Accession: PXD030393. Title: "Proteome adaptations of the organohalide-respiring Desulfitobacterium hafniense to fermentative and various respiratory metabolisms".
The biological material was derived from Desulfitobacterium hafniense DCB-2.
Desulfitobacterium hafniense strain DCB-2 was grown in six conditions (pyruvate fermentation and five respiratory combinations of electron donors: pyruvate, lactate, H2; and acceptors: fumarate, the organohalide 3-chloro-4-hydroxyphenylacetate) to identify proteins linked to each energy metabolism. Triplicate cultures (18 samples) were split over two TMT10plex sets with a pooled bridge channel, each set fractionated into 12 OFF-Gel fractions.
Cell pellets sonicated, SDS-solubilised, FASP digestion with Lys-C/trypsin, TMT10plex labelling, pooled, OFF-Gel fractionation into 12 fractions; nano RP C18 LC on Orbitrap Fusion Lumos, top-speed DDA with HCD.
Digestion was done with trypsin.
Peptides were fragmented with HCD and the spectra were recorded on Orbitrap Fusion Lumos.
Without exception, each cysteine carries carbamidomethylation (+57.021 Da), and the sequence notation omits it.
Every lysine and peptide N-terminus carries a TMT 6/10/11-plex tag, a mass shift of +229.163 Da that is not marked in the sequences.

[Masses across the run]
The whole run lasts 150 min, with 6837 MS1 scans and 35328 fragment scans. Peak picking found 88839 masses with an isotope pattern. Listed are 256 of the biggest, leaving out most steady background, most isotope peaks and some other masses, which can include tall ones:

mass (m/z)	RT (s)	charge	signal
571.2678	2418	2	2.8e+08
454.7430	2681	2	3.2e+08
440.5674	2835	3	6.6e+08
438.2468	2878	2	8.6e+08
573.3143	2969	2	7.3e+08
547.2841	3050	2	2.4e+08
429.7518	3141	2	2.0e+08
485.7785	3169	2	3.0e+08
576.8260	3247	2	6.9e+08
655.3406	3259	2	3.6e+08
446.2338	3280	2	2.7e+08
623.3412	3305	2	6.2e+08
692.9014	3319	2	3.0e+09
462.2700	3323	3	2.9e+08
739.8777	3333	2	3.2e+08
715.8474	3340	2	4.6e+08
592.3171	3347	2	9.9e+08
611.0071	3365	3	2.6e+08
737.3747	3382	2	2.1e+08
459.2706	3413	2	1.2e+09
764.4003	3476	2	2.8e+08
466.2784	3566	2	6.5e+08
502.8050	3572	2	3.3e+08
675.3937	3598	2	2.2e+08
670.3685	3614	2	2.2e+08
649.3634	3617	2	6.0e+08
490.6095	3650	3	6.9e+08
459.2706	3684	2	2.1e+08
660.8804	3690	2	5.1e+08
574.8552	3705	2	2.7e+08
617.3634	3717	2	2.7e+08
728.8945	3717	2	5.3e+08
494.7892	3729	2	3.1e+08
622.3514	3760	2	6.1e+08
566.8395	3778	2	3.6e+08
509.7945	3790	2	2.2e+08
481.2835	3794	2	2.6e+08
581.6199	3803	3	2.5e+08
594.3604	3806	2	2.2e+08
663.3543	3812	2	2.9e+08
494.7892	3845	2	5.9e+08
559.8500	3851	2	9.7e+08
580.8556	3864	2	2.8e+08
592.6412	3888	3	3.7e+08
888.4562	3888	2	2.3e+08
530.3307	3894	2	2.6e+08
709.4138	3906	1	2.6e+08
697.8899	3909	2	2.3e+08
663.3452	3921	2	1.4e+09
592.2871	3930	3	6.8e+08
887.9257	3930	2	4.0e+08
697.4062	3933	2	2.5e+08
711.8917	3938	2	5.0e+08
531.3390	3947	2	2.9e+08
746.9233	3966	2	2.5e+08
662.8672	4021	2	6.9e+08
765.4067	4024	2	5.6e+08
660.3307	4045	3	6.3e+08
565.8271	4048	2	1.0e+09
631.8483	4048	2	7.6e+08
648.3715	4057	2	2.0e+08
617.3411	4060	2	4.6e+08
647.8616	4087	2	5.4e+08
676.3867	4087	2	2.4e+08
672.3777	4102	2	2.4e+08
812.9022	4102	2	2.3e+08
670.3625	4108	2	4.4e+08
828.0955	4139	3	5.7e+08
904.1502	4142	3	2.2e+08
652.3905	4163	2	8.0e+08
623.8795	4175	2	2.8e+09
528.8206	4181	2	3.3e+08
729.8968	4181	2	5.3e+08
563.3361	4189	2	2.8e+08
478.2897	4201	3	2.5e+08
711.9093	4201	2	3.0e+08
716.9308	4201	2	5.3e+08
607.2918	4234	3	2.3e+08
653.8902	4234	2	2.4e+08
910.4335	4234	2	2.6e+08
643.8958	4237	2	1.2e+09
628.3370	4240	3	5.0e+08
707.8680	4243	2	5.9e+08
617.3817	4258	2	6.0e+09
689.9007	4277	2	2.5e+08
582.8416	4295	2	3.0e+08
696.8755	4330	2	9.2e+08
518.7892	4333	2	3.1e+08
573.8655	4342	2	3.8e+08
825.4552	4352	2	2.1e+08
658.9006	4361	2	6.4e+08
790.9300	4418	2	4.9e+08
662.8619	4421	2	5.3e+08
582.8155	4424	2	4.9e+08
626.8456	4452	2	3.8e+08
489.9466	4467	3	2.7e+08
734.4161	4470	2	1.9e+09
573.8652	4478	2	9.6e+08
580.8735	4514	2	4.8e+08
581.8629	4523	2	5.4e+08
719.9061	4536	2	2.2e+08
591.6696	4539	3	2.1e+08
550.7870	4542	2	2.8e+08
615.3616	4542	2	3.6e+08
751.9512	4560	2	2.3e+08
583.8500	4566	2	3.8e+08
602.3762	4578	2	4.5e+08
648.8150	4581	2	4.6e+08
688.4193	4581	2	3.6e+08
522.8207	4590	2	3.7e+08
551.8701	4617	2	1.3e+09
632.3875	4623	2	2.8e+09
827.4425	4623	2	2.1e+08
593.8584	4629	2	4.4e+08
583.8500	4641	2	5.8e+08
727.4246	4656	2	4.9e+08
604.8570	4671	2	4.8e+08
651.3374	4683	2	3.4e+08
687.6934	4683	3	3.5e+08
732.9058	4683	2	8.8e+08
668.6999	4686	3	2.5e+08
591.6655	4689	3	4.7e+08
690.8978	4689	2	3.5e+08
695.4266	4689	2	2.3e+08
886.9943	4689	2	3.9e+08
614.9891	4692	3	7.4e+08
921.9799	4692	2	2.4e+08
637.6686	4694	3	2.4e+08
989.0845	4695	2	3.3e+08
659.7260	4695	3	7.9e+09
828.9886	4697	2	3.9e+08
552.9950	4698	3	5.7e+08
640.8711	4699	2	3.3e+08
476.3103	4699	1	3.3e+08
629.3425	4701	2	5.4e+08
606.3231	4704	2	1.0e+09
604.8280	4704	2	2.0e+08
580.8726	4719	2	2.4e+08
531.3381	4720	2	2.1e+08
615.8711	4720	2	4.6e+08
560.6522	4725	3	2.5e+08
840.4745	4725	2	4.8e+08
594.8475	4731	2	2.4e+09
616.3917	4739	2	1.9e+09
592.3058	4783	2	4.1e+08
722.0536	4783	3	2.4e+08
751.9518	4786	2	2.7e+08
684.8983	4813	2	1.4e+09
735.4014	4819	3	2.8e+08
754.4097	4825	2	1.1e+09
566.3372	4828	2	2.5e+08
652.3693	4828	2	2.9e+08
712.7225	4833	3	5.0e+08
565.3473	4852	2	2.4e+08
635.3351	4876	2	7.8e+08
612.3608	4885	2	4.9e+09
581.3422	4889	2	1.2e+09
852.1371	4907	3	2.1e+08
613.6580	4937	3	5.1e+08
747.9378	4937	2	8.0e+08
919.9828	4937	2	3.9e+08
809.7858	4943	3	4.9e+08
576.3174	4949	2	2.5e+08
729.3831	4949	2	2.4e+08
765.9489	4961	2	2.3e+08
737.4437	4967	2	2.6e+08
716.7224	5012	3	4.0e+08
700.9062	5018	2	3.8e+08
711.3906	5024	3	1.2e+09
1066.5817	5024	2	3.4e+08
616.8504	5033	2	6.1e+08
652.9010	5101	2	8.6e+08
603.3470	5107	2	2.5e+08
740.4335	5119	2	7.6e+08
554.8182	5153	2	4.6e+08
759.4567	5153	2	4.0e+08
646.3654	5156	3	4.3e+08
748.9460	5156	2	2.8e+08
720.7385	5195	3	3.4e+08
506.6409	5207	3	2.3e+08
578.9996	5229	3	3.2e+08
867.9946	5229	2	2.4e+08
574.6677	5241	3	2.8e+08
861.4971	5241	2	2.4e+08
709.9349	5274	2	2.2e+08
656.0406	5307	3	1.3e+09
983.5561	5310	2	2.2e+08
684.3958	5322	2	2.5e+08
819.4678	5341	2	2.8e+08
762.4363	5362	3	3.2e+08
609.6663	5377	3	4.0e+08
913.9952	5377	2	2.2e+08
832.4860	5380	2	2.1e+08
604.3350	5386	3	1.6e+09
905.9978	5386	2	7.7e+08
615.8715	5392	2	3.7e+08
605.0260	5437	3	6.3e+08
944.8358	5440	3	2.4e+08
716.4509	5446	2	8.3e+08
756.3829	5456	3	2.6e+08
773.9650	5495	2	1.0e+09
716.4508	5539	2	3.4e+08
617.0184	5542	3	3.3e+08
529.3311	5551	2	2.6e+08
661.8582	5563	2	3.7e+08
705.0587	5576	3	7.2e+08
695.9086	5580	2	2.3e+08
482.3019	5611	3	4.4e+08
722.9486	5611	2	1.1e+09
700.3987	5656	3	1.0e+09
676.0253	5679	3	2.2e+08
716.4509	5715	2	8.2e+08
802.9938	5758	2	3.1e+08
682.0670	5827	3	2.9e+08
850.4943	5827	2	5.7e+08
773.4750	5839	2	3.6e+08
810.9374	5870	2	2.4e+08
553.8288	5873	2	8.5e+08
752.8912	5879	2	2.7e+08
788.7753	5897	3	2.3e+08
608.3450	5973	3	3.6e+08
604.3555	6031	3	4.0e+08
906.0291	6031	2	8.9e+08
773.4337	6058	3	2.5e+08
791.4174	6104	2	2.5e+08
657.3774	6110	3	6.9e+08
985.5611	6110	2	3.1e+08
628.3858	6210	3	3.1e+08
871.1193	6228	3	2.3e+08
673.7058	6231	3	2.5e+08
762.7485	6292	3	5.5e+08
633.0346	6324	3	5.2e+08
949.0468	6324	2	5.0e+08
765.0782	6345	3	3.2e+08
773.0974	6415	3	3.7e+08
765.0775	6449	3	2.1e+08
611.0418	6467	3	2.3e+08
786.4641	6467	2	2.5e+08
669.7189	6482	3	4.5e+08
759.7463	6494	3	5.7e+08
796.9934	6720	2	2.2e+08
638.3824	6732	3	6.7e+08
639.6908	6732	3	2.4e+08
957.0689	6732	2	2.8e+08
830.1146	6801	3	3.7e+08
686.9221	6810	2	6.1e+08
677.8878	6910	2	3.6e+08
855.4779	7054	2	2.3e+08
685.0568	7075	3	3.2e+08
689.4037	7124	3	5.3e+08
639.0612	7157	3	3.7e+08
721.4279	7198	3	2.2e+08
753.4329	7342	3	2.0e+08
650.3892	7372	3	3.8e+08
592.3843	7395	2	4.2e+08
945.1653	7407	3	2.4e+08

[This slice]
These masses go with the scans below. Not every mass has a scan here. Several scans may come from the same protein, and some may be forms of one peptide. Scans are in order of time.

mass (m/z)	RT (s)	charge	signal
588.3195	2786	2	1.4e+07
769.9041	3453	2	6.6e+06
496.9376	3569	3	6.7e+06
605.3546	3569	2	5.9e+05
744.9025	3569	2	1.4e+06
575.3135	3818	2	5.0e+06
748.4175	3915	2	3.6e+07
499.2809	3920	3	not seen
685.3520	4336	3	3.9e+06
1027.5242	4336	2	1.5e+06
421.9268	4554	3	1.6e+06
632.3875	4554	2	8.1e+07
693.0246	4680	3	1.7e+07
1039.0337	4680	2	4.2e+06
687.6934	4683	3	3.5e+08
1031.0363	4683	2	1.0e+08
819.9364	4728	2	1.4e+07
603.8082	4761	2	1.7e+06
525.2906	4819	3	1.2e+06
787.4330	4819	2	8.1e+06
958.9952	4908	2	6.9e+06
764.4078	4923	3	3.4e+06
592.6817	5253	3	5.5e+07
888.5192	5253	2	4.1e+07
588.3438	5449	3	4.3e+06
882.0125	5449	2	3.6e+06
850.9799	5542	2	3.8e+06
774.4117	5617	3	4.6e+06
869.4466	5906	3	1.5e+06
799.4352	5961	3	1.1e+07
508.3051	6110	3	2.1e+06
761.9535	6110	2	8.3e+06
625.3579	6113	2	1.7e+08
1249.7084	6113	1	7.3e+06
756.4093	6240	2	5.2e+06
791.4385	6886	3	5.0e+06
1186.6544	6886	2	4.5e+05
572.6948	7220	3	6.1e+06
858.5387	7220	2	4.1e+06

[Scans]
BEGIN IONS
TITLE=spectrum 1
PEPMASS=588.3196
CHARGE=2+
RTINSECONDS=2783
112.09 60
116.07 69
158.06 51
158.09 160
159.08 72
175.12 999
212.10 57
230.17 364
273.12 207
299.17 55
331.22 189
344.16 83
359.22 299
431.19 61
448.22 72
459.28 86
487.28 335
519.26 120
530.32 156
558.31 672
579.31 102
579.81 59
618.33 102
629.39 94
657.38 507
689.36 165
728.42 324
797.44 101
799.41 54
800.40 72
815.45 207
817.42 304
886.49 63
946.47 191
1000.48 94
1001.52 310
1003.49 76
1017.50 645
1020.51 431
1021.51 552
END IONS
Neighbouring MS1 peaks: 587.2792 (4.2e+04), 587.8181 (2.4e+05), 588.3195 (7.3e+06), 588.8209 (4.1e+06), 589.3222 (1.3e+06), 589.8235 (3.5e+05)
Candidates:
  EQAVASADR 0.99
From: ATP phosphoribosyltransferase regulatory subunit (hisZ, B8FP16)
Ion assignments:
* 112.09 = Imm-R-17
* 158.09 = y1-17
* 159.08 = internal AS
* 175.12 = y1
* 230.17 = whole tag
* 273.12 = y2-17
* 299.17 = internal QAV
* 331.22 = a1
* 344.16 = y3-17
* 359.22 = b1
* 431.19 = y4-17
* 448.22 = y4
* 459.28 = a2
* 487.28 = b2
* 519.26 = y5
* 530.32 = a3
* 558.31 = b3
* 579.31 = p-18^2
* 579.81 = p-17^2
* 618.33 = y6
* 629.39 = a4
* 657.38 = b4
* 689.36 = y7
* 728.42 = b5
* 797.44 = b6-18
* 799.41 = y8-18
* 800.40 = y8-17
* 815.45 = b6
* 817.42 = y8
* 886.49 = b7
* 1001.52 = b8

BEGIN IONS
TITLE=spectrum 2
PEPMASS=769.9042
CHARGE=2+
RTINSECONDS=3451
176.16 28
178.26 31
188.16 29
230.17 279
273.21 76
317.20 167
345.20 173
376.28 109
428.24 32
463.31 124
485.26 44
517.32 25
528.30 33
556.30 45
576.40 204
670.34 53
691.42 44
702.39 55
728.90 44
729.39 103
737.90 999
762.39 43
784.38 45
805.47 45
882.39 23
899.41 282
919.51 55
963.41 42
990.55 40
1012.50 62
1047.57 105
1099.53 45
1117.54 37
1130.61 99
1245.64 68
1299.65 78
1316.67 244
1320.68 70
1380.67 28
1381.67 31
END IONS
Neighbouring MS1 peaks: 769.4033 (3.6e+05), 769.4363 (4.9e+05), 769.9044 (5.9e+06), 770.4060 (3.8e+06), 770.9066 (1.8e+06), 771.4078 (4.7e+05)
Candidates:
  DM[+15.9949]GANNDLSK 0.99
From: Putative amidase domain-containing protein (Dhaf_2504, B8FUB8)
Ion assignments:
* 230.17 = whole tag
* 317.20 = a1
* 345.20 = b1
* 376.28 = y1
* 428.24 = b2-64
* 463.31 = y2
* 485.26 = b3-64
* 556.30 = b4-64
* 576.40 = y3
* 670.34 = b5-64
* 691.42 = y4
* 737.90 = p-64^2
* 784.38 = b6-64
* 805.47 = y5
* 899.41 = b7-64
* 919.51 = y6
* 963.41 = b7
* 990.55 = y7
* 1012.50 = b8-64
* 1047.57 = y8
* 1099.53 = b9-64
* 1130.61 = y9-64

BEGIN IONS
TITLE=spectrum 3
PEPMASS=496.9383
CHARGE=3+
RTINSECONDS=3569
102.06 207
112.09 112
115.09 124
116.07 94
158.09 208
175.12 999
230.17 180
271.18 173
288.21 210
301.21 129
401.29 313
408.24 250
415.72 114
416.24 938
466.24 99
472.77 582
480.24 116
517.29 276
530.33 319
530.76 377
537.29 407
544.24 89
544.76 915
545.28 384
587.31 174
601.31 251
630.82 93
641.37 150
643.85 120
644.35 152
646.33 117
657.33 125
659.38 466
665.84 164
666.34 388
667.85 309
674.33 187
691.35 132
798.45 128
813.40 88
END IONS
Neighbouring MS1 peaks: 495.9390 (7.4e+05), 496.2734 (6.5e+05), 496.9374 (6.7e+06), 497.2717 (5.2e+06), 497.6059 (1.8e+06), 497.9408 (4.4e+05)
Candidates:
  ADEEREEILR 0.99
From: Uncharacterized protein (Dhaf_3302, B8G2H0)
Ion assignments:
* 102.06 = Imm-E
* 112.09 = Imm-R-17
* 158.09 = y1-17
* 175.12 = y1
* 230.17 = whole tag
* 271.18 = y2-17
* 288.21 = y2
* 301.21 = b1
* 401.29 = y3
* 408.24 = y6^2
* 415.72 = b5^2
* 416.24 = b2
* 472.77 = y7^2
* 480.24 = b6^2
* 517.29 = a3
* 530.33 = y4
* 537.29 = y8^2
* 544.24 = internal EERE
* 544.76 = b7^2
* 545.28 = b3
* 601.31 = b8^2
* 641.37 = y5-18
* 646.33 = a4
* 659.38 = y5
* 674.33 = b4
* 798.45 = y6-17
* 813.40 = b5-17

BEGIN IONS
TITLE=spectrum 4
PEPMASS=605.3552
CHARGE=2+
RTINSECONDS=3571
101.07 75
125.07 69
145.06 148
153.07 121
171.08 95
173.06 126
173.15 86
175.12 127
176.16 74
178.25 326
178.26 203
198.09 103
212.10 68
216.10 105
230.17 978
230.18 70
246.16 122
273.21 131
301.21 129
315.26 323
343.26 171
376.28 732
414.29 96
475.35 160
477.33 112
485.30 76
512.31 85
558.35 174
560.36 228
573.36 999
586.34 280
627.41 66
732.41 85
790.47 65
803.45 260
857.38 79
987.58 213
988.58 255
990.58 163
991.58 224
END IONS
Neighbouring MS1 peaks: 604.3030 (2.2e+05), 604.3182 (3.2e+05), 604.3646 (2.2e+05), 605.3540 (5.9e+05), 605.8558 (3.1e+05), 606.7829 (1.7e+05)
Candidates:
  IAGDM[+15.9949]TK 0.80
From: Sec-independent translocation protein mttA/Hcf106 (Dhaf_3362, B8G2N0), if the peptide is right
Ion assignments:
* 230.17 = whole tag
* 315.26 = a1
* 343.26 = b1
* 376.28 = y1
* 414.29 = b2
* 477.33 = y2
* 558.35 = a4
* 560.36 = y3-64
* 573.36 = p-64^2
* 586.34 = b4
* 732.41 = y5-64
* 803.45 = y6-64

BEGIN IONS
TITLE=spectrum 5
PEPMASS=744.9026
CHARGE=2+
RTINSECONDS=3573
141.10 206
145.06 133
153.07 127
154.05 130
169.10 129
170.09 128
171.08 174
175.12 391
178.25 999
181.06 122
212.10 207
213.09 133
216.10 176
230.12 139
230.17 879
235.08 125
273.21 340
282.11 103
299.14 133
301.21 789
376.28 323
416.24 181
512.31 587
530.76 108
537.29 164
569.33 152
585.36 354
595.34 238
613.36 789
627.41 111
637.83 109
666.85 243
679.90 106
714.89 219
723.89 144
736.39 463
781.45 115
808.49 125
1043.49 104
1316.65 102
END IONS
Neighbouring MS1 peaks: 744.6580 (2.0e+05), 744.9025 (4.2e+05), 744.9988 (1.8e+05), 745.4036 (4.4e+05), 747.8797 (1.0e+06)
The same neutral mass as scan 3, in a different charge state and at about the same time. The peaks in common include scan 3's b1, b2, y1 and y8^2.
Candidates:
  ADEEREEILR 0.90
From: Uncharacterized protein (Dhaf_3302, B8G2H0)
Ion assignments:
* 175.12 = y1
* 230.17 = whole tag
* 273.21 = a1
* 301.21 = b1
* 416.24 = b2
* 537.29 = y8^2
* 736.39 = p-17^2

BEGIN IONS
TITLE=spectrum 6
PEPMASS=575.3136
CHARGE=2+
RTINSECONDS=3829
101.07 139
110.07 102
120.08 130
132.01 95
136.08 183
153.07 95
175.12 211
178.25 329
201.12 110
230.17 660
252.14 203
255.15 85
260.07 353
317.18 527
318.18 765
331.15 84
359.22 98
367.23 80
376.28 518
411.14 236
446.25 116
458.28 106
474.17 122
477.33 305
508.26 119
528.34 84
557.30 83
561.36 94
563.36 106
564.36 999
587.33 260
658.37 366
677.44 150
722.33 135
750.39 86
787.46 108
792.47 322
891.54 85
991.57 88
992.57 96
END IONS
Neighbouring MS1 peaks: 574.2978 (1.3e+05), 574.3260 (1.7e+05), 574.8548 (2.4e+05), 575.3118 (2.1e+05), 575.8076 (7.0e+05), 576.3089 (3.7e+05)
Candidates:
  DYLEQPR 0.90
From: ABC transporter related (Dhaf_0275, B8G0S4)
Ion assignments:
* 101.07 = Imm-Q
* 136.08 = Imm-Y
* 175.12 = y1
* 230.17 = whole tag
* 255.15 = y2-17
* 508.26 = b2
* 750.39 = b4

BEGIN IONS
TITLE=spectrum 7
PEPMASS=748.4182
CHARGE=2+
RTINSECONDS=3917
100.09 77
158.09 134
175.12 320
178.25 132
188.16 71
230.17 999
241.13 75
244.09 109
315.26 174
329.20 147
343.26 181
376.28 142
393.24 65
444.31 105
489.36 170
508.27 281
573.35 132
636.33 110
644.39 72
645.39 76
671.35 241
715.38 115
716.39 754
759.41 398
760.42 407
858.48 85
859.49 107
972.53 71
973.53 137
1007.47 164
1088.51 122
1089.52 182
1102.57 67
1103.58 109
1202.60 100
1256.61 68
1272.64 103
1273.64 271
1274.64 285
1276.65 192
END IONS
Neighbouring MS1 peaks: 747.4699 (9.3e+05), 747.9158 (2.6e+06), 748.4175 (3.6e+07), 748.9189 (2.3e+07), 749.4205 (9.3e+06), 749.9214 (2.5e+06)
Candidates:
  YDQAGQDIK 0.90
From: Uncharacterized protein (Dhaf_2679, B8FW93)
Ion assignments:
* 230.17 = whole tag
* 376.28 = y1
* 393.24 = b1
* 489.36 = y2
* 508.27 = b2
* 636.33 = b3
* 1007.47 = b7
Probable co-eluting peptide: LTEADVNEAM[+15.9949]R [z=2] - y1 175.12, b2 444.31, b3 573.35, b4 644.39, b5 759.41, b6 858.48, b7 972.53

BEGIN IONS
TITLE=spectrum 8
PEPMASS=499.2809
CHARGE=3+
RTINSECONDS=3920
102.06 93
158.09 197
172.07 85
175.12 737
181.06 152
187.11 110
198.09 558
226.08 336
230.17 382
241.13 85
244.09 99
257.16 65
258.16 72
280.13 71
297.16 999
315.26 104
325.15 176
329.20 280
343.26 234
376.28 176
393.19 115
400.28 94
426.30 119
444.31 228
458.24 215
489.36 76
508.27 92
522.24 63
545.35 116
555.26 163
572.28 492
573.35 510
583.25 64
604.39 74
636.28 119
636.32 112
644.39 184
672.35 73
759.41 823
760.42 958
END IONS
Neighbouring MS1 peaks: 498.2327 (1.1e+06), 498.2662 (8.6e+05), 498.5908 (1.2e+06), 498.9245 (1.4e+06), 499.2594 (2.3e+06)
Same neutral mass as scan 7, at another charge and at about the same time. The peaks in common include that scan's b2, b3, y1 and y2.
Candidates:
  YDQAGQDIK 0.90
From: Uncharacterized protein (Dhaf_2679, B8FW93)
Ion assignments:
* 230.17 = whole tag
* 376.28 = y1
* 489.36 = y2
* 508.27 = b2
* 604.39 = y3
* 636.32 = b3

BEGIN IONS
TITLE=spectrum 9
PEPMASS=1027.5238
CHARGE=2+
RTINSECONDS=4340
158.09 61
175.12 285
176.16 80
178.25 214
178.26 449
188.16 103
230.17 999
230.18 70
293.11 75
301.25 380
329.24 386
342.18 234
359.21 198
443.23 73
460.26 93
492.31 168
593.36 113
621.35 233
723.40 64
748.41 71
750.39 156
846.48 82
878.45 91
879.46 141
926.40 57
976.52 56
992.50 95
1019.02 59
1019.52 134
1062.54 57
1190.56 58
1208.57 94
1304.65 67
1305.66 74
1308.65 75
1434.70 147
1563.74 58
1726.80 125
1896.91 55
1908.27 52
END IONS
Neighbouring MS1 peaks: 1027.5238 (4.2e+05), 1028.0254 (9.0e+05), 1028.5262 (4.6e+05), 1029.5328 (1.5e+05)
Candidates:
  VYEEQNSEVSSITPSR 0.99
From: Putative amidase domain-containing protein (Dhaf_2504, B8FUB8)
Ion assignments:
* 158.09 = y1-17
* 175.12 = y1
* 230.17 = whole tag
* 293.11 = internal YE
* 301.25 = a1
* 329.24 = b1
* 342.18 = y3-17
* 359.21 = y3
* 443.23 = y4-17
* 460.26 = y4
* 492.31 = b2
* 593.36 = a3
* 621.35 = b3
* 750.39 = b4
* 846.48 = y8
* 878.45 = b5
* 992.50 = b6
* 1062.54 = y10
* 1190.56 = b8-18
* 1208.57 = b8
* 1304.65 = y12
* 1305.66 = y12 M+1

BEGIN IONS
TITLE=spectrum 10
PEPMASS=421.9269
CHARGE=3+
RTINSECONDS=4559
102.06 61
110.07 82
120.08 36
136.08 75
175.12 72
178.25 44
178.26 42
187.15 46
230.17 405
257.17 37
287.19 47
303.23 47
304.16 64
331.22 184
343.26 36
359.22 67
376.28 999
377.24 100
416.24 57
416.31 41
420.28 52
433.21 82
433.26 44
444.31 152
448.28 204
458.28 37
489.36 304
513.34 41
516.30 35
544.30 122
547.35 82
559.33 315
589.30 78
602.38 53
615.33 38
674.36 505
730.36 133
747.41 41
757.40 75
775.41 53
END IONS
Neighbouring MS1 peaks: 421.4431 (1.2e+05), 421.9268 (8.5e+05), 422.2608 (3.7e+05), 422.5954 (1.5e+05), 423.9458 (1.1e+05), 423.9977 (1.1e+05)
Candidates:
  TLDDTLK 0.98
From: Sec-independent translocation protein mttA/Hcf106 (Dhaf_3362, B8G2N0)
Ion assignments:
* 230.17 = whole tag
* 287.19 = y3-17^2
* 303.23 = a1
* 331.22 = b1
* 376.28 = y1
* 416.31 = a2
* 444.31 = b2
* 489.36 = y2
* 559.33 = b3
* 674.36 = b4
* 747.41 = a5
* 757.40 = b5-18
* 775.41 = b5

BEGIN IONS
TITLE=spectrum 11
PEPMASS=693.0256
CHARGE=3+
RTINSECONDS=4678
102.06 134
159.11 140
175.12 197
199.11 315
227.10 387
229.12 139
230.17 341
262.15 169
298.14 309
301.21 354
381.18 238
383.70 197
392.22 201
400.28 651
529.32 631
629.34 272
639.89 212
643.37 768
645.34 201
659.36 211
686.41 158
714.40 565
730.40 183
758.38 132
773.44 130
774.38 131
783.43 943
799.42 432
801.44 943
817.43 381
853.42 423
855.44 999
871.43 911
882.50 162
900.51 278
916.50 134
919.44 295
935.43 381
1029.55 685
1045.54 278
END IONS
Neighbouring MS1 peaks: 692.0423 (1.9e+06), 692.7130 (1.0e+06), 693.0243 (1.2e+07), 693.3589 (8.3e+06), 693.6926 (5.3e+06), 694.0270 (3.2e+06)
Candidates:
  AVENASVEIPEAM[+31.9898]VNSR 0.85
From: Trigger factor 1 (tig1, Q24SJ8)
Ion assignments:
* 102.06 = Imm-E
* 175.12 = y1
* 199.11 = internal PE-28
* 227.10 = internal PE
* 229.12 = internal VE
* 230.17 = whole tag
* 262.15 = y2
* 298.14 = internal PEA
* 301.21 = b1
* 400.28 = b2
* 529.32 = b3
* 643.37 = b4
* 686.41 = a5
* 714.40 = b5
* 773.44 = a6
* 783.43 = b6-18
* 801.44 = b6
* 882.50 = b7-18
* 900.51 = b7
* 935.43 = y8
* 1029.55 = b8

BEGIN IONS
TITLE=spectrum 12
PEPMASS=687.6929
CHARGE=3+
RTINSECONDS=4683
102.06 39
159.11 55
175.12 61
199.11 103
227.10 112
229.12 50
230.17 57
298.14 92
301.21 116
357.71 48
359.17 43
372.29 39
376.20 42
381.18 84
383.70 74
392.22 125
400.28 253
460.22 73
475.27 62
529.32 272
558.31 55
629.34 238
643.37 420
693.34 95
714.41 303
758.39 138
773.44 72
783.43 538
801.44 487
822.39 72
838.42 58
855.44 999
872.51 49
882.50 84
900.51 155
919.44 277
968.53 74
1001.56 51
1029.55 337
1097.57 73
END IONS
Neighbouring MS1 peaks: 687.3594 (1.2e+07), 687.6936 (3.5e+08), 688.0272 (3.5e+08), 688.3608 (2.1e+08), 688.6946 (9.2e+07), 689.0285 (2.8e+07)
Compared with scan 11, the neutral mass is about 16.00 Da lighter. The peaks in common include that scan's b2, b3, b4, b5, b6, b7, b8 and y1. Shifted by that mass: scan 11's y8 to 919.44.
Candidates:
  AVENASVEIPEAM[+15.9949]VNSR 0.99
From: Trigger factor 1 (tig1, Q24SJ8)
Ion assignments:
* 102.06 = Imm-E
* 175.12 = y1
* 199.11 = internal PE-28
* 227.10 = internal PE
* 229.12 = internal VE
* 230.17 = whole tag
* 298.14 = internal PEA
* 301.21 = b1
* 359.17 = y3-17
* 372.29 = a2
* 376.20 = y3
* 400.28 = b2
* 460.22 = y8^2
* 475.27 = y4
* 529.32 = b3
* 558.31 = y5-64
* 629.34 = y6-64
* 643.37 = b4
* 693.34 = y6
* 714.41 = b5
* 758.39 = y7-64
* 773.44 = a6
* 783.43 = b6-18
* 801.44 = b6
* 822.39 = y7
* 855.44 = y8-64
* 872.51 = a7
* 882.50 = b7-18
* 900.51 = b7
* 919.44 = y8
* 968.53 = y9-64
* 1001.56 = a8
* 1029.55 = b8
* 1097.57 = y10-64

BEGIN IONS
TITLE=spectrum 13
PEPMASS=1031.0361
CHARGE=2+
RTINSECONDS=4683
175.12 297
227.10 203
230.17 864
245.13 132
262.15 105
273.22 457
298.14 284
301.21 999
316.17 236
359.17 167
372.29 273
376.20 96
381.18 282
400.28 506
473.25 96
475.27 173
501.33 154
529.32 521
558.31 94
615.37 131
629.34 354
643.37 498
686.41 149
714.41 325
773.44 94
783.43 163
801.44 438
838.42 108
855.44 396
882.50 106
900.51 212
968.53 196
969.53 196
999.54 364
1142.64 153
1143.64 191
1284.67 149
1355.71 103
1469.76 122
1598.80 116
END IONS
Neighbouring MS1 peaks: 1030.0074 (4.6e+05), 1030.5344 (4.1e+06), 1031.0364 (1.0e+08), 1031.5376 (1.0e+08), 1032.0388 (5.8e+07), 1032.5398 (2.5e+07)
Same neutral mass as scan 12, in a different charge state and at about the same time. Shared peaks include that scan's b3, b4, b5, b6, b7, y1, y3 and y4.
Candidates:
  AVENASVEIPEAM[+15.9949]VNSR 0.99
From: Trigger factor 1 (tig1, Q24SJ8)
Ion assignments:
* 175.12 = y1
* 227.10 = internal PE
* 230.17 = whole tag
* 245.13 = y2-17
* 262.15 = y2
* 273.22 = a1
* 298.14 = internal PEA
* 301.21 = b1
* 359.17 = y3-17
* 372.29 = a2
* 376.20 = y3
* 400.28 = b2
* 475.27 = y4
* 501.33 = a3
* 529.32 = b3
* 558.31 = y5-64
* 615.37 = a4
* 629.34 = y6-64
* 643.37 = b4
* 686.41 = a5
* 714.41 = b5
* 773.44 = a6
* 783.43 = b6-18
* 801.44 = b6
* 855.44 = y8-64
* 882.50 = b7-18
* 900.51 = b7
* 968.53 = y9-64
* 969.53 = y9-64 M+1
* 1142.64 = b9
* 1143.64 = b9 M+1

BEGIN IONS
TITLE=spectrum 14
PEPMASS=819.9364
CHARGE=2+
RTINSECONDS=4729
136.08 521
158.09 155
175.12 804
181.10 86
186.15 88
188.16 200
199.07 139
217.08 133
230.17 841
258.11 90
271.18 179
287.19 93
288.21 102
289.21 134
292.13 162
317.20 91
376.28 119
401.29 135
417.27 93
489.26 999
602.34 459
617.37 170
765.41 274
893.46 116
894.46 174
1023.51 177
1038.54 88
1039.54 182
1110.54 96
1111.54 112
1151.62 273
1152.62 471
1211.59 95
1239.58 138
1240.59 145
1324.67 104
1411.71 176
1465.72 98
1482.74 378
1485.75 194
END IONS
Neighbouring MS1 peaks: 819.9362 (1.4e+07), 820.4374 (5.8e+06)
Candidates:
  SGDIYQESEIIR 0.99
From: Transcriptional regulator, CarD family (Dhaf_3201, B8G1G8)
Ion assignments:
* 136.08 = Imm-Y
* 158.09 = y1-17
* 175.12 = y1
* 199.07 = internal ES-18
* 217.08 = internal ES
* 230.17 = whole tag
* 258.11 = internal QE
* 271.18 = y2-17
* 288.21 = y2
* 289.21 = a1
* 292.13 = internal YQ
* 317.20 = b1
* 401.29 = y3
* 489.26 = b3
* 602.34 = b4
* 617.37 = y5
* 765.41 = b5
* 893.46 = b6

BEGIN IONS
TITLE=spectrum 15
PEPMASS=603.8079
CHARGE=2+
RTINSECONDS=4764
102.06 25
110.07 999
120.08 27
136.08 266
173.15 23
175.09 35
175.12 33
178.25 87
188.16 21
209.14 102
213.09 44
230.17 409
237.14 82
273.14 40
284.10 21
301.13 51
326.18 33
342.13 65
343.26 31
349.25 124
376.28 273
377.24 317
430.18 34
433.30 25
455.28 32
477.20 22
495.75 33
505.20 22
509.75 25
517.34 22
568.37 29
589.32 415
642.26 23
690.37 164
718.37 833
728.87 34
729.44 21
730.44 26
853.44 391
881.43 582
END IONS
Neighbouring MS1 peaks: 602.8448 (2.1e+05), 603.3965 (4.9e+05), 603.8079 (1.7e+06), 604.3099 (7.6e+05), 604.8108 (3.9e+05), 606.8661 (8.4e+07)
Candidates:
  FPDEYHVA 0.90
From: Trigger factor 1 (tig1, Q24SJ8)
Ion assignments:
* 102.06 = Imm-E
* 110.07 = Imm-H
* 120.08 = Imm-F
* 136.08 = Imm-Y
* 209.14 = internal HV-28
* 213.09 = internal PD
* 230.17 = whole tag
* 237.14 = internal HV
* 273.14 = internal YH-28
* 301.13 = internal YH
* 326.18 = y3
* 342.13 = internal PDE
* 349.25 = a1
* 377.24 = b1
* 430.18 = internal EYH
* 505.20 = internal PDEY
* 509.75 = b6^2
* 589.32 = b3
* 642.26 = internal PDEYH
* 690.37 = a4
* 718.37 = b4
* 853.44 = a5
* 881.43 = b5

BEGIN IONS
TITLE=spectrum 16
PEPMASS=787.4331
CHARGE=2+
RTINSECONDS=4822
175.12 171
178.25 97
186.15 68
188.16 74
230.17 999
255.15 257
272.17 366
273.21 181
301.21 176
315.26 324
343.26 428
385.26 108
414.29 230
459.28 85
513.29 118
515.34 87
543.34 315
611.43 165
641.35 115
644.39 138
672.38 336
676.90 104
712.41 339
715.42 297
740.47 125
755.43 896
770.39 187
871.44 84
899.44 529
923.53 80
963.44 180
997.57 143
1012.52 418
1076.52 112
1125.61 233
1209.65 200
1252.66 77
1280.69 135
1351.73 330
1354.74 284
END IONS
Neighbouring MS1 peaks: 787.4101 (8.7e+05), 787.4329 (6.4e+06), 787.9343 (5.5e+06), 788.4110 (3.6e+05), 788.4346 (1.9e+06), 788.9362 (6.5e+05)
Candidates:
  AM[+15.9949]EQEELIIPR 0.99
From: Uncharacterized protein (Dhaf_3302, B8G2H0)
Ion assignments:
* 175.12 = y1
* 230.17 = whole tag
* 255.15 = y2-17
* 272.17 = y2
* 273.21 = a1
* 301.21 = b1
* 385.26 = y3
* 513.29 = b3-64
* 611.43 = y5
* 641.35 = b4-64
* 740.47 = y6
* 755.43 = p-64^2
* 770.39 = b5-64
* 899.44 = b6-64
* 963.44 = b6
* 997.57 = y8
* 1012.52 = b7-64
* 1076.52 = b7
* 1125.61 = b8-64
* 1209.65 = y10-64

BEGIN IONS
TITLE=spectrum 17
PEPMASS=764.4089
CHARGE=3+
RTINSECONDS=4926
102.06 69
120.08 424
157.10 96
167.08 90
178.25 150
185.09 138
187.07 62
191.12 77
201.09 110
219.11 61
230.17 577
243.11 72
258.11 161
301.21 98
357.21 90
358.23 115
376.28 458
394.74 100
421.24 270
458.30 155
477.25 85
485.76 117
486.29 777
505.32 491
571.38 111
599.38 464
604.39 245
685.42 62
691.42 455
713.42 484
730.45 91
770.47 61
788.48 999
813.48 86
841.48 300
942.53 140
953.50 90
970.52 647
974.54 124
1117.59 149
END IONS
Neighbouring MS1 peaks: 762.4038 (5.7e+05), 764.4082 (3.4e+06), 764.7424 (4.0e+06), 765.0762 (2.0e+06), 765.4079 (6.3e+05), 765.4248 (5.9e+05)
Candidates:
  AGQLNQEFAEGEPSVEK 0.99
From: Uncharacterized protein (Dhaf_4128, B8FTP5)
Ion assignments:
* 102.06 = Imm-E
* 120.08 = Imm-F
* 157.10 = internal PS-28
* 167.08 = internal PS-18
* 185.09 = internal PS
* 187.07 = internal EG
* 191.12 = internal FA-28
* 201.09 = internal AE
* 219.11 = internal FA
* 230.17 = whole tag
* 243.11 = internal NQ
* 258.11 = internal QE
* 301.21 = b1
* 358.23 = b2
* 376.28 = y1
* 394.74 = y5^2
* 458.30 = a3
* 486.29 = b3
* 505.32 = y2
* 571.38 = a4
* 599.38 = b4
* 604.39 = y3
* 685.42 = a5
* 691.42 = y4
* 713.42 = b5
* 770.47 = y5-18
* 788.48 = y5
* 813.48 = a6
* 841.48 = b6
* 942.53 = a7
* 953.50 = b7-17
* 970.52 = b7
* 974.54 = y7
* 1117.59 = b8

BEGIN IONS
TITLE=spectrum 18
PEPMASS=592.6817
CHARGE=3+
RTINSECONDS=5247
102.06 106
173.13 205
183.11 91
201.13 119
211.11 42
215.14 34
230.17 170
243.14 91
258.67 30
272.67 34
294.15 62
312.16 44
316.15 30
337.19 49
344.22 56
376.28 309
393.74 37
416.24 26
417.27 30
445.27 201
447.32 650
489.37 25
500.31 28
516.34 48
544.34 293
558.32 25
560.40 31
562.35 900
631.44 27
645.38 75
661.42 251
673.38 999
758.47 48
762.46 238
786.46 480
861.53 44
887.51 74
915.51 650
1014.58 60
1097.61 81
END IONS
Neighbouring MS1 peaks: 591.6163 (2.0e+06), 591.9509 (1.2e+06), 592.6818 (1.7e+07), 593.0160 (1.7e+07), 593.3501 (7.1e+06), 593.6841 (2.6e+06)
Candidates:
  NTVELEVTVDAK 0.99
From: Trigger factor 1 (tig1, Q24SJ8)
Ion assignments:
* 102.06 = Imm-E
* 173.13 = internal TV-28
* 183.11 = internal TV-18
* 201.13 = internal TV
* 215.14 = internal EL-28
* 230.17 = whole tag
* 243.14 = internal EL
* 272.67 = y3-18^2
* 316.15 = internal TVD
* 344.22 = b1
* 376.28 = y1
* 417.27 = a2
* 445.27 = b2
* 447.32 = y2
* 516.34 = a3
* 544.34 = b3
* 562.35 = y3
* 645.38 = a4
* 661.42 = y4
* 673.38 = b4
* 758.47 = a5
* 762.46 = y5
* 786.46 = b5
* 861.53 = y6
* 887.51 = a6
* 915.51 = b6
* 1014.58 = b7
* 1097.61 = b8-18

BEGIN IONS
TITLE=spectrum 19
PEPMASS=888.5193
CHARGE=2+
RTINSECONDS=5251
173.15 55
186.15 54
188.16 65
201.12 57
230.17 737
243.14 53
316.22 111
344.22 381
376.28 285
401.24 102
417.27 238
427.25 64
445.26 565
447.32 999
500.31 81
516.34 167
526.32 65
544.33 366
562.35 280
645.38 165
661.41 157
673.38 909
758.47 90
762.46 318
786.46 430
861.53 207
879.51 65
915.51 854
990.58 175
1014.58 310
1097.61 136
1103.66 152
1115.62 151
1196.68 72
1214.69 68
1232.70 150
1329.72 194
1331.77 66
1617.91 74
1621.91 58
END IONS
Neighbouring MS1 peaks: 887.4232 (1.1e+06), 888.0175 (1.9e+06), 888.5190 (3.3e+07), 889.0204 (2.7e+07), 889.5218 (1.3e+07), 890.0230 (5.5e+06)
Same neutral mass as scan 18, in a different charge state and at about the same time. Recurring here: scan 18's b6, b7, y1, y2, y3, y4, y5 and y6.
Candidates:
  NTVELEVTVDAK 0.99
From: Trigger factor 1 (tig1, Q24SJ8)
Ion assignments:
* 201.12 = internal TV
* 230.17 = whole tag
* 243.14 = internal EL
* 316.22 = a1
* 344.22 = b1
* 376.28 = y1
* 417.27 = a2
* 427.25 = b2-18
* 445.26 = b2
* 447.32 = y2
* 516.34 = a3
* 526.32 = b3-18
* 544.33 = b3
* 562.35 = y3
* 645.38 = a4
* 661.41 = y4
* 673.38 = b4
* 758.47 = a5
* 762.46 = y5
* 786.46 = b5
* 861.53 = y6
* 879.51 = p-18^2
* 915.51 = b6
* 990.58 = y7
* 1014.58 = b7
* 1097.61 = b8-18
* 1103.66 = y8
* 1115.62 = b8
* 1196.68 = b9-18
* 1214.69 = b9
* 1232.70 = y9
* 1329.72 = b10
* 1331.77 = y10

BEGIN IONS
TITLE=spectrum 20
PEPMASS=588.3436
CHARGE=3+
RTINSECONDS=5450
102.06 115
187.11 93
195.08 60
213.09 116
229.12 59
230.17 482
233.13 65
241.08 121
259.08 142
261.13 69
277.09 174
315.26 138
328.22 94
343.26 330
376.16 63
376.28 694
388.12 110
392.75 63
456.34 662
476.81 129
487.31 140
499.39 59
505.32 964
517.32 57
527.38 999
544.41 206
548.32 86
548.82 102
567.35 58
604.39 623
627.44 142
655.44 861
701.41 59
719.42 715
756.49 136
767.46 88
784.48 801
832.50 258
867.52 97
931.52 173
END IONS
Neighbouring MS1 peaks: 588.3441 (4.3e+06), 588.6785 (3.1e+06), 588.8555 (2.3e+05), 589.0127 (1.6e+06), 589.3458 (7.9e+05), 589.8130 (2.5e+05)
Candidates:
  ILAQEM[+15.9949]LDVEK 0.99
From: Uncharacterized protein (Dhaf_2679, B8FW93)
Ion assignments:
* 102.06 = Imm-E
* 229.12 = internal LD
* 230.17 = whole tag
* 233.13 = internal M[+15.9949]L-28
* 259.08 = internal EM[+15.9949]-18
* 261.13 = internal M[+15.9949]L
* 277.09 = internal EM[+15.9949]
* 315.26 = a1
* 343.26 = b1
* 376.16 = internal M[+15.9949]LD
* 376.28 = y1
* 456.34 = b2
* 487.31 = y2-18
* 499.39 = a3
* 505.32 = y2
* 527.38 = b3
* 604.39 = y3
* 627.44 = a4
* 655.44 = b4
* 701.41 = y4-18
* 719.42 = y4
* 756.49 = a5
* 767.46 = b5-17
* 784.48 = b5
* 832.50 = y5
* 867.52 = b6-64
* 931.52 = b6

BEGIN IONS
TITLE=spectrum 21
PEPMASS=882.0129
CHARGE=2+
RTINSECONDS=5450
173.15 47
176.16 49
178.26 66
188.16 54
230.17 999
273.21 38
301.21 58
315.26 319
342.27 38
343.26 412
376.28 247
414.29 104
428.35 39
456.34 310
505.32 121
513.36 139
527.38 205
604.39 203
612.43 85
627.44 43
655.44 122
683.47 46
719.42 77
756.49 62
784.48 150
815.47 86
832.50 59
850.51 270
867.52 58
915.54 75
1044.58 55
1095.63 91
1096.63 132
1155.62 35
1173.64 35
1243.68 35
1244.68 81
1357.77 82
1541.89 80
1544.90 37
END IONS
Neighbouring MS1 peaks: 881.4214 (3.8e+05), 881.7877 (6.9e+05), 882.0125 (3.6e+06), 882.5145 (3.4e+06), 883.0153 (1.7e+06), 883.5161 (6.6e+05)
Same neutral mass as scan 20, at another charge and at about the same time. The peaks in common include that scan's b3, b4, b5, y1, y2, y3, y4 and y5.
Candidates:
  ILAQEM[+15.9949]LDVEK 0.99
From: Uncharacterized protein (Dhaf_2679, B8FW93)
Ion assignments:
* 230.17 = whole tag
* 315.26 = a1
* 343.26 = b1
* 376.28 = y1
* 428.35 = a2
* 456.34 = b2
* 505.32 = y2
* 527.38 = b3
* 604.39 = y3
* 627.44 = a4
* 655.44 = b4
* 719.42 = y4
* 756.49 = a5
* 784.48 = b5
* 815.47 = y5-17
* 832.50 = y5
* 867.52 = b6-64
* 915.54 = y6-64
* 1044.58 = y7-64
* 1095.63 = b8-64
* 1243.68 = y9-64

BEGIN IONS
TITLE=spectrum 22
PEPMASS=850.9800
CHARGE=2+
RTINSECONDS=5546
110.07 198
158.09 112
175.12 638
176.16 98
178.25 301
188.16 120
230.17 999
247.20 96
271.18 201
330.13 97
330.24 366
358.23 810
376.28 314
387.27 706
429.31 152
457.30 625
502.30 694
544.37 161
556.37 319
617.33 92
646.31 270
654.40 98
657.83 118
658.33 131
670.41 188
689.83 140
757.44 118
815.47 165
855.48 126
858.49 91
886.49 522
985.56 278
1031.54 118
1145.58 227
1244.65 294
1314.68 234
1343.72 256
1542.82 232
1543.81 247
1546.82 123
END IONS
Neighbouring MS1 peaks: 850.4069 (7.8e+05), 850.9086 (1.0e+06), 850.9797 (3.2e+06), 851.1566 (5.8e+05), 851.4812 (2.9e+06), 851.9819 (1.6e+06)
Candidates:
  QVVNSEVVDDVLR 0.99
From: Transcriptional regulator, CarD family (Dhaf_3201, B8G1G8)
Ion assignments:
* 158.09 = y1-17
* 175.12 = y1
* 230.17 = whole tag
* 271.18 = y2-17
* 330.13 = internal VDD
* 330.24 = a1
* 358.23 = b1
* 387.27 = y3
* 429.31 = a2
* 457.30 = b2
* 502.30 = y4
* 556.37 = b3
* 617.33 = y5
* 670.41 = b4
* 757.44 = b5
* 815.47 = y7
* 858.49 = a6
* 886.49 = b6
* 985.56 = b7
* 1031.54 = y9
* 1145.58 = y10
* 1244.65 = y11
* 1314.68 = b10
* 1343.72 = y12

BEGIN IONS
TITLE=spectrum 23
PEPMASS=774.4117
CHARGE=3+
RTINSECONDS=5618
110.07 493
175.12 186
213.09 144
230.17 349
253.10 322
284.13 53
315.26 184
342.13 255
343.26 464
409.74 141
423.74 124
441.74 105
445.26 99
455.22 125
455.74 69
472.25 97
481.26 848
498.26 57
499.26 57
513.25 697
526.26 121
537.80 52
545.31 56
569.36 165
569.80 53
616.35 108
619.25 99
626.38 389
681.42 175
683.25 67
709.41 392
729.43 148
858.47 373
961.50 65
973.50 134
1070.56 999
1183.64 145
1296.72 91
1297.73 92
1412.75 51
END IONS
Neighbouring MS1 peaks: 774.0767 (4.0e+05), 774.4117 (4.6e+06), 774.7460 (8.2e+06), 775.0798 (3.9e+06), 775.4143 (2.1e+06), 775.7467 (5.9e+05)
Candidates:
  IPEGM[+15.9949]HDLLPDELALQER 0.99
From: ATP phosphoribosyltransferase regulatory subunit (hisZ, B8FP16)
Ion assignments:
* 110.07 = Imm-H
* 175.12 = y1
* 213.09 = internal PD
* 230.17 = whole tag
* 253.10 = internal HD
* 284.13 = internal PEG
* 315.26 = a1
* 342.13 = internal PDE
* 343.26 = b1
* 455.22 = internal LPDE
* 455.74 = b6^2
* 513.25 = b7^2
* 526.26 = internal PDELA
* 545.31 = y4
* 569.36 = b3
* 569.80 = b8^2
* 616.35 = y5
* 626.38 = b4
* 683.25 = internal PEGM[+15.9949]HD
* 709.41 = b5-64
* 729.43 = y6
* 858.47 = y7
* 961.50 = b7-64
* 973.50 = y8
* 1070.56 = y9
* 1183.64 = y10
* 1296.72 = y11
* 1297.73 = y11 M+1

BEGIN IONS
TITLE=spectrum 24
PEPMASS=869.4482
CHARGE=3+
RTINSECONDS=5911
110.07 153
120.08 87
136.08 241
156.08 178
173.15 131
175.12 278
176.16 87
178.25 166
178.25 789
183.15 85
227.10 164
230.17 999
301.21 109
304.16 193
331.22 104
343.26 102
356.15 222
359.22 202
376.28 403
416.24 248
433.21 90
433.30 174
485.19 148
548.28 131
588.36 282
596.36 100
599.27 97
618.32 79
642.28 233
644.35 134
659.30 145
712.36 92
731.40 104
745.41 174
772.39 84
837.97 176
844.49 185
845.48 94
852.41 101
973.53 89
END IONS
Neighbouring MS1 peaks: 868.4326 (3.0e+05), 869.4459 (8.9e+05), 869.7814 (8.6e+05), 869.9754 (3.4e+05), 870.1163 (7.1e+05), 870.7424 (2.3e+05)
Candidates: no confident match

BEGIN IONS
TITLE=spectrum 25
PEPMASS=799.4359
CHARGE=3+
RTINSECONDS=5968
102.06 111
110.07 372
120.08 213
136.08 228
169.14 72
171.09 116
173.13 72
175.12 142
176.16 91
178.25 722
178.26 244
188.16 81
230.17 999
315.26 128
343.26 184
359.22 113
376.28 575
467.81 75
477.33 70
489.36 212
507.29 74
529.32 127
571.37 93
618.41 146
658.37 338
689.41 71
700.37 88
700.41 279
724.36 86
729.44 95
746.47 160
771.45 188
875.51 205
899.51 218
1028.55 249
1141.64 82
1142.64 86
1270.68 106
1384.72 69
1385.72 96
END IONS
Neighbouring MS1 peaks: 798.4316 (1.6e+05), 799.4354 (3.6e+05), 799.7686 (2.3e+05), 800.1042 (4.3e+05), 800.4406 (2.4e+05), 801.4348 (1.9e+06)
Candidates:
  LGEELQELENHEQELK 0.99
From: Uncharacterized protein (Dhaf_2679, B8FW93)
Ion assignments:
* 102.06 = Imm-E
* 110.07 = Imm-H
* 230.17 = whole tag
* 315.26 = a1
* 343.26 = b1
* 376.28 = y1
* 489.36 = y2
* 529.32 = b3
* 618.41 = y3
* 658.37 = b4
* 729.44 = y4-17
* 746.47 = y4
* 771.45 = b5
* 875.51 = y5
* 899.51 = b6
* 1028.55 = b7
* 1141.64 = b8
* 1270.68 = b9
* 1384.72 = b10
* 1385.72 = b10 M+1

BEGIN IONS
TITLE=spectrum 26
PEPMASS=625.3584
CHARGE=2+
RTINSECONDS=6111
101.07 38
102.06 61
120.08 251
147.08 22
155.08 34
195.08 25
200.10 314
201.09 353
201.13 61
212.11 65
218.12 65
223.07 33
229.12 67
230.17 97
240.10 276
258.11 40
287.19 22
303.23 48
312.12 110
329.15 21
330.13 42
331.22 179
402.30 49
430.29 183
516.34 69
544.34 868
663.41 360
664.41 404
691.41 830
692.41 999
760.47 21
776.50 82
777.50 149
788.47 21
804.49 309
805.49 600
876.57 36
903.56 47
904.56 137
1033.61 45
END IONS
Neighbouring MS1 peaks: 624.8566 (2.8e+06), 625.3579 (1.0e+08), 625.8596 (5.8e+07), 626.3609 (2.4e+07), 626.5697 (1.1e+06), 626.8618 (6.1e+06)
Candidates:
  TVNFLVEQA 0.99
From: Trigger factor 1 (tig1, Q24SJ8)
Ion assignments:
* 101.07 = Imm-Q
* 102.06 = Imm-E
* 120.08 = Imm-F
* 200.10 = y2-18
* 201.09 = y2-17
* 201.13 = internal VE-28
* 218.12 = y2
* 229.12 = internal VE
* 230.17 = whole tag
* 240.10 = internal EQ-18
* 258.11 = internal EQ
* 303.23 = a1
* 329.15 = y3-18
* 330.13 = y3-17
* 331.22 = b1
* 402.30 = a2
* 430.29 = b2
* 516.34 = a3
* 544.34 = b3
* 663.41 = a4
* 691.41 = b4
* 776.50 = a5
* 804.49 = b5
* 903.56 = b6

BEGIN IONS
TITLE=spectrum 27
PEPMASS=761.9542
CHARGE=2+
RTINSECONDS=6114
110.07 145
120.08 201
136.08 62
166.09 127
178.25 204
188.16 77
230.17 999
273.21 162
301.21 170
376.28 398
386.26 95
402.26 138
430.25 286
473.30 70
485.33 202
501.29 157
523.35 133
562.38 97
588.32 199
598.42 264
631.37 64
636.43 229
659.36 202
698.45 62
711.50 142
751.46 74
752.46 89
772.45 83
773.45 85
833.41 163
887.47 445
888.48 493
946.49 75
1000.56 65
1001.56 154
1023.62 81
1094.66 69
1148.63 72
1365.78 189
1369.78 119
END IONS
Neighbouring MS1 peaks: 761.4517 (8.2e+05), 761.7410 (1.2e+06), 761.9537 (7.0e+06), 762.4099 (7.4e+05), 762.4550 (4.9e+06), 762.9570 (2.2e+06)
Candidates:
  AEASALDLFK 0.99
From: ATP phosphoribosyltransferase regulatory subunit (hisZ, B8FP16)
Ion assignments:
* 120.08 = Imm-F
* 230.17 = whole tag
* 273.21 = a1
* 301.21 = b1
* 376.28 = y1
* 402.26 = a2
* 430.25 = b2
* 473.30 = a3
* 501.29 = b3
* 523.35 = y2
* 588.32 = b4
* 631.37 = a5
* 636.43 = y3
* 659.36 = b5
* 751.46 = y4
* 772.45 = b6
* 887.47 = b7
* 888.48 = b7 M+1
* 1000.56 = b8

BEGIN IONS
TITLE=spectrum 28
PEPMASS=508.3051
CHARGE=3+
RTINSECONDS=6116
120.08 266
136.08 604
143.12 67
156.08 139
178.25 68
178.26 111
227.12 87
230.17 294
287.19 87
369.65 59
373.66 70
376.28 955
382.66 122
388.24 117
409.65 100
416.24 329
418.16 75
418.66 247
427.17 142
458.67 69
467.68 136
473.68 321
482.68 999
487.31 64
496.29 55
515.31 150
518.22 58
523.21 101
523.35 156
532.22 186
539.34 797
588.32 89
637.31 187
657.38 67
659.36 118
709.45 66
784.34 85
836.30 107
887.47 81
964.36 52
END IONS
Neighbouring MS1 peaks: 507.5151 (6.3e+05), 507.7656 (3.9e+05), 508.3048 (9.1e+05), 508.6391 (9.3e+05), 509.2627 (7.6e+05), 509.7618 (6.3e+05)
Same neutral mass as scan 27, in a different charge state and at about the same time. Shared peaks include scan 27's b4, b5, b7, y1 and y2.
Candidates:
  AEASALDLFK 0.99
From: ATP phosphoribosyltransferase regulatory subunit (hisZ, B8FP16)
Ion assignments:
* 120.08 = Imm-F
* 230.17 = whole tag
* 376.28 = y1
* 523.35 = y2
* 588.32 = b4
* 659.36 = b5
* 887.47 = b7

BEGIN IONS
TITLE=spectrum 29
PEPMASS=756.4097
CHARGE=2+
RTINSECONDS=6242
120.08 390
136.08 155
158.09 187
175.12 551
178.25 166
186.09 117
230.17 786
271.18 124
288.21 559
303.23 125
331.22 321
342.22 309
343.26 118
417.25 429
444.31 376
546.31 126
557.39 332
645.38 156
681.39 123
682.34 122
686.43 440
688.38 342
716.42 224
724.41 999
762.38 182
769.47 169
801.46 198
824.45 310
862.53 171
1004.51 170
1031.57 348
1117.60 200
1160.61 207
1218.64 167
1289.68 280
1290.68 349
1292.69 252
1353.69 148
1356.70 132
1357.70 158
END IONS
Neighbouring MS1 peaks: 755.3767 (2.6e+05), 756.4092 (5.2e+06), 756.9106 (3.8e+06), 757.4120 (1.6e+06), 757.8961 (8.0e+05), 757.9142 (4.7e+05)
Candidates:
  TLLEM[+15.9949]FDEIR 0.99
From: Uncharacterized protein (Dhaf_3302, B8G2H0)
Ion assignments:
* 120.08 = Imm-F
* 158.09 = y1-17
* 175.12 = y1
* 230.17 = whole tag
* 271.18 = y2-17
* 288.21 = y2
* 303.23 = a1
* 331.22 = b1
* 417.25 = y3
* 444.31 = b2
* 557.39 = b3
* 686.43 = b4
* 724.41 = p-64^2
* 762.38 = y6-64
* 769.47 = b5-64
* 1004.51 = y8-64
* 1031.57 = b7-64
* 1117.60 = y9-64
* 1160.61 = b8-64

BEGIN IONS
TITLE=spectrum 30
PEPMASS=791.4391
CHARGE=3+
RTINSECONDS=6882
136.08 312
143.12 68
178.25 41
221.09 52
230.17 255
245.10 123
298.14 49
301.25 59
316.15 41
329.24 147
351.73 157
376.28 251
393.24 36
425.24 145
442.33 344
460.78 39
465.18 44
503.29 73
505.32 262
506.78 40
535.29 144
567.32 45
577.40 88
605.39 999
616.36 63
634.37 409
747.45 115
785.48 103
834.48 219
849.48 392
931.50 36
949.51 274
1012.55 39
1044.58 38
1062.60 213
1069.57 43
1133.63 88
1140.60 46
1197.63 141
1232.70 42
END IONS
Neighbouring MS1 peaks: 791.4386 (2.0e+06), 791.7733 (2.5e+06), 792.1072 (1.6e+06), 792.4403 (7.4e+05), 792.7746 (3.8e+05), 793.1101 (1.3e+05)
Candidates:
  VLYPM[+15.9949]YGAGIIDSIEEK 0.99
From: Transcriptional regulator, CarD family (Dhaf_3201, B8G1G8)
Ion assignments:
* 136.08 = Imm-Y
* 221.09 = internal YG
* 230.17 = whole tag
* 245.10 = internal PM[+15.9949]
* 298.14 = internal IDS-18
* 301.25 = a1
* 316.15 = internal IDS
* 329.24 = b1
* 376.28 = y1
* 442.33 = b2
* 465.18 = internal PM[+15.9949]YG
* 505.32 = y2
* 577.40 = a3
* 605.39 = b3
* 616.36 = y3-18
* 634.37 = y3
* 747.45 = y4
* 785.48 = b5-64
* 834.48 = y5
* 849.48 = b5
* 931.50 = y6-18
* 949.51 = y6
* 1012.55 = b6
* 1044.58 = y7-18
* 1062.60 = y7
* 1069.57 = b7
* 1133.63 = b9-64
* 1140.60 = b8
* 1197.63 = b9
* 1232.70 = y9

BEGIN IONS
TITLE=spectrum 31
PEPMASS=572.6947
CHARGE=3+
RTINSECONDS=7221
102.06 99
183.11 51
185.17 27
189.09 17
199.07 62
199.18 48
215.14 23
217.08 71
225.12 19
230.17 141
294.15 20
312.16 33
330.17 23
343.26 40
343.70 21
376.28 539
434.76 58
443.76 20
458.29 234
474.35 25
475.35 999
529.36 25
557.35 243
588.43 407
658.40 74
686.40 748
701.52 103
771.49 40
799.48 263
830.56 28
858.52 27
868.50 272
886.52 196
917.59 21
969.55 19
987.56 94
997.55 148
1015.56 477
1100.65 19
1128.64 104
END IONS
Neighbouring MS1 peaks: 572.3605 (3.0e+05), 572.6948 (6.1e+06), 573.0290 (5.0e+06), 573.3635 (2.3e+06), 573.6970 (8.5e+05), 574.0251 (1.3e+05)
Candidates:
  LDVELSELIVK 0.99
From: Uncharacterized protein (Dhaf_2679, B8FW93)
Ion assignments:
* 102.06 = Imm-E
* 189.09 = internal SE-28
* 199.07 = internal SE-18
* 217.08 = internal SE
* 230.17 = whole tag
* 312.16 = internal ELS-18
* 330.17 = internal ELS
* 343.26 = b1
* 376.28 = y1
* 458.29 = b2
* 475.35 = y2
* 529.36 = a3
* 557.35 = b3
* 588.43 = y3
* 658.40 = a4
* 686.40 = b4
* 701.52 = y4
* 771.49 = a5
* 799.48 = b5
* 830.56 = y5
* 858.52 = a6
* 868.50 = b6-18
* 886.52 = b6
* 917.59 = y6
* 987.56 = a7
* 997.55 = b7-18
* 1015.56 = b7
* 1100.65 = a8
* 1128.64 = b8

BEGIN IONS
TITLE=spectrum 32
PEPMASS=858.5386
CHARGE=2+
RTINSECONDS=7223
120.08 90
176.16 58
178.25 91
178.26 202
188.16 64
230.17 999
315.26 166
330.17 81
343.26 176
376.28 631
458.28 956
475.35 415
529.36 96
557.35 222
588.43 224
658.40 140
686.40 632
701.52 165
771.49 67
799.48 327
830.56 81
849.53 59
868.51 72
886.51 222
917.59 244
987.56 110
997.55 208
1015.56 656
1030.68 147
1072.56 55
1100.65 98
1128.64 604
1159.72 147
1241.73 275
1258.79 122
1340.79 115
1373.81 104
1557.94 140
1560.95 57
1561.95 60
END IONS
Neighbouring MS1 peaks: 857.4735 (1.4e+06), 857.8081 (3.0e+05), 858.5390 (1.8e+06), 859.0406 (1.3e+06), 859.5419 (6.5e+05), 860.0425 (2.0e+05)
Same neutral mass as scan 31, in a different charge state and at about the same time. The peaks in common include that scan's b7, b8, y1, y2, y3, y4, y5 and y6.
Candidates:
  LDVELSELIVK 0.99
From: Uncharacterized protein (Dhaf_2679, B8FW93)
Ion assignments:
* 230.17 = whole tag
* 315.26 = a1
* 330.17 = internal ELS
* 343.26 = b1
* 376.28 = y1
* 458.28 = b2
* 475.35 = y2
* 529.36 = a3
* 557.35 = b3
* 588.43 = y3
* 658.40 = a4
* 686.40 = b4
* 701.52 = y4
* 771.49 = a5
* 799.48 = b5
* 830.56 = y5
* 849.53 = p-18^2
* 868.51 = b6-18
* 886.51 = b6
* 917.59 = y6
* 987.56 = a7
* 997.55 = b7-18
* 1015.56 = b7
* 1030.68 = y7
* 1100.65 = a8
* 1128.64 = b8
* 1159.72 = y8
* 1241.73 = b9
* 1258.79 = y9
* 1340.79 = b10
* 1373.81 = y10

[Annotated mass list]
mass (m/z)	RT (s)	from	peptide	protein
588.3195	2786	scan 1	EQAVASADR	hisZ
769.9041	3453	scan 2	DM[+15.9949]GANNDLSK	Putative amidase domain-containing protein (B8FUB8)
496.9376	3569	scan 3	ADEEREEILR	Uncharacterized protein (B8G2H0)
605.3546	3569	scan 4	IAGDM[+15.9949]TK (uncertain)	Sec-independent translocation protein mttA/Hcf106 (B8G2N0), if the peptide is right
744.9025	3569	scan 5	ADEEREEILR	Uncharacterized protein (B8G2H0)
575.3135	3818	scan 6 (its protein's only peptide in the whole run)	DYLEQPR	ABC transporter related (B8G0S4) (rests on one peptide)
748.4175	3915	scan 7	YDQAGQDIK	Uncharacterized protein (B8FW93)
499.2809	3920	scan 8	YDQAGQDIK	Uncharacterized protein (B8FW93)
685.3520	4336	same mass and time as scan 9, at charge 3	VYEEQNSEVSSITPSR	Putative amidase domain-containing protein (B8FUB8)
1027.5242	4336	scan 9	VYEEQNSEVSSITPSR	Putative amidase domain-containing protein (B8FUB8)
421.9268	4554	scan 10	TLDDTLK	Sec-independent translocation protein mttA/Hcf106 (B8G2N0)
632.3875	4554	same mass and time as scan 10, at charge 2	TLDDTLK	Sec-independent translocation protein mttA/Hcf106 (B8G2N0)
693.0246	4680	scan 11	AVENASVEIPEAM[+31.9898]VNSR	tig1
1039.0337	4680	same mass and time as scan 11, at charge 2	AVENASVEIPEAM[+31.9898]VNSR	tig1
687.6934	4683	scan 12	AVENASVEIPEAM[+15.9949]VNSR	tig1
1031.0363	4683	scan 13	AVENASVEIPEAM[+15.9949]VNSR	tig1
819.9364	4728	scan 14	SGDIYQESEIIR	Transcriptional regulator, CarD family (B8G1G8)
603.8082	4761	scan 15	FPDEYHVA	tig1
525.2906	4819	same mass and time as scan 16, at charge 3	AM[+15.9949]EQEELIIPR	Uncharacterized protein (B8G2H0)
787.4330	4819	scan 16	AM[+15.9949]EQEELIIPR	Uncharacterized protein (B8G2H0)
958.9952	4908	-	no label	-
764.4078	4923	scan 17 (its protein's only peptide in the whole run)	AGQLNQEFAEGEPSVEK	Uncharacterized protein (B8FTP5) (rests on one peptide)
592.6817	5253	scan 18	NTVELEVTVDAK	tig1
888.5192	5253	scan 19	NTVELEVTVDAK	tig1
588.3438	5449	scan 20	ILAQEM[+15.9949]LDVEK	Uncharacterized protein (B8FW93)
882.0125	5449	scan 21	ILAQEM[+15.9949]LDVEK	Uncharacterized protein (B8FW93)
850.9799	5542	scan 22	QVVNSEVVDDVLR	Transcriptional regulator, CarD family (B8G1G8)
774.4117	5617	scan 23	IPEGM[+15.9949]HDLLPDELALQER	hisZ
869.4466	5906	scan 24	no label	-
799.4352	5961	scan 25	LGEELQELENHEQELK	Uncharacterized protein (B8FW93)
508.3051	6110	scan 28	AEASALDLFK	hisZ
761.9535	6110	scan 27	AEASALDLFK	hisZ
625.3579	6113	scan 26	TVNFLVEQA	tig1
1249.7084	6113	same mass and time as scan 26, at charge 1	TVNFLVEQA	tig1
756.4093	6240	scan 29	TLLEM[+15.9949]FDEIR	Uncharacterized protein (B8G2H0)
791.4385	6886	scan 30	VLYPM[+15.9949]YGAGIIDSIEEK	Transcriptional regulator, CarD family (B8G1G8)
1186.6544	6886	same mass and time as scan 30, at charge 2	VLYPM[+15.9949]YGAGIIDSIEEK	Transcriptional regulator, CarD family (B8G1G8)
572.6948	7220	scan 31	LDVELSELIVK	Uncharacterized protein (B8FW93)
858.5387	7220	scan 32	LDVELSELIVK	Uncharacterized protein (B8FW93)

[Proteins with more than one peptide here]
- Scans 1, 23, 27 and 28: 3 peptides of ATP phosphoribosyltransferase regulatory subunit (hisZ, B8FP16). These scans cover residues 10-37 and 365-373 of its 383 residues.
- Scans 2 and 9: 2 peptides of Putative amidase domain-containing protein (Dhaf_2504, B8FUB8). These scans cover residues 53-62 and 205-220 of its 406 residues.
- Scans 3, 5, 16 and 29: 3 peptides of Uncharacterized protein (Dhaf_3302, B8G2H0). These scans cover residues 49-58, 85-95 and 126-135 of its 192 residues.
- Scans 7, 8, 20, 21, 25, 31 and 32: 4 peptides of Uncharacterized protein (Dhaf_2679, B8FW93). These scans cover residues 54-69, 71-81, 116-124 and 326-336 of its 337 residues.
- Scans 11, 12, 13, 15, 18, 19 and 26: 4 peptides of Trigger factor 1 (tig1, Q24SJ8). These scans cover residues 11-22, 219-226, 295-311 and 418-426 of its 426 residues.
- Scans 14, 22 and 30: 3 peptides of Transcriptional regulator, CarD family (Dhaf_3201, B8G1G8). These scans cover residues 8-24, 59-71 and 100-111 of its 174 residues.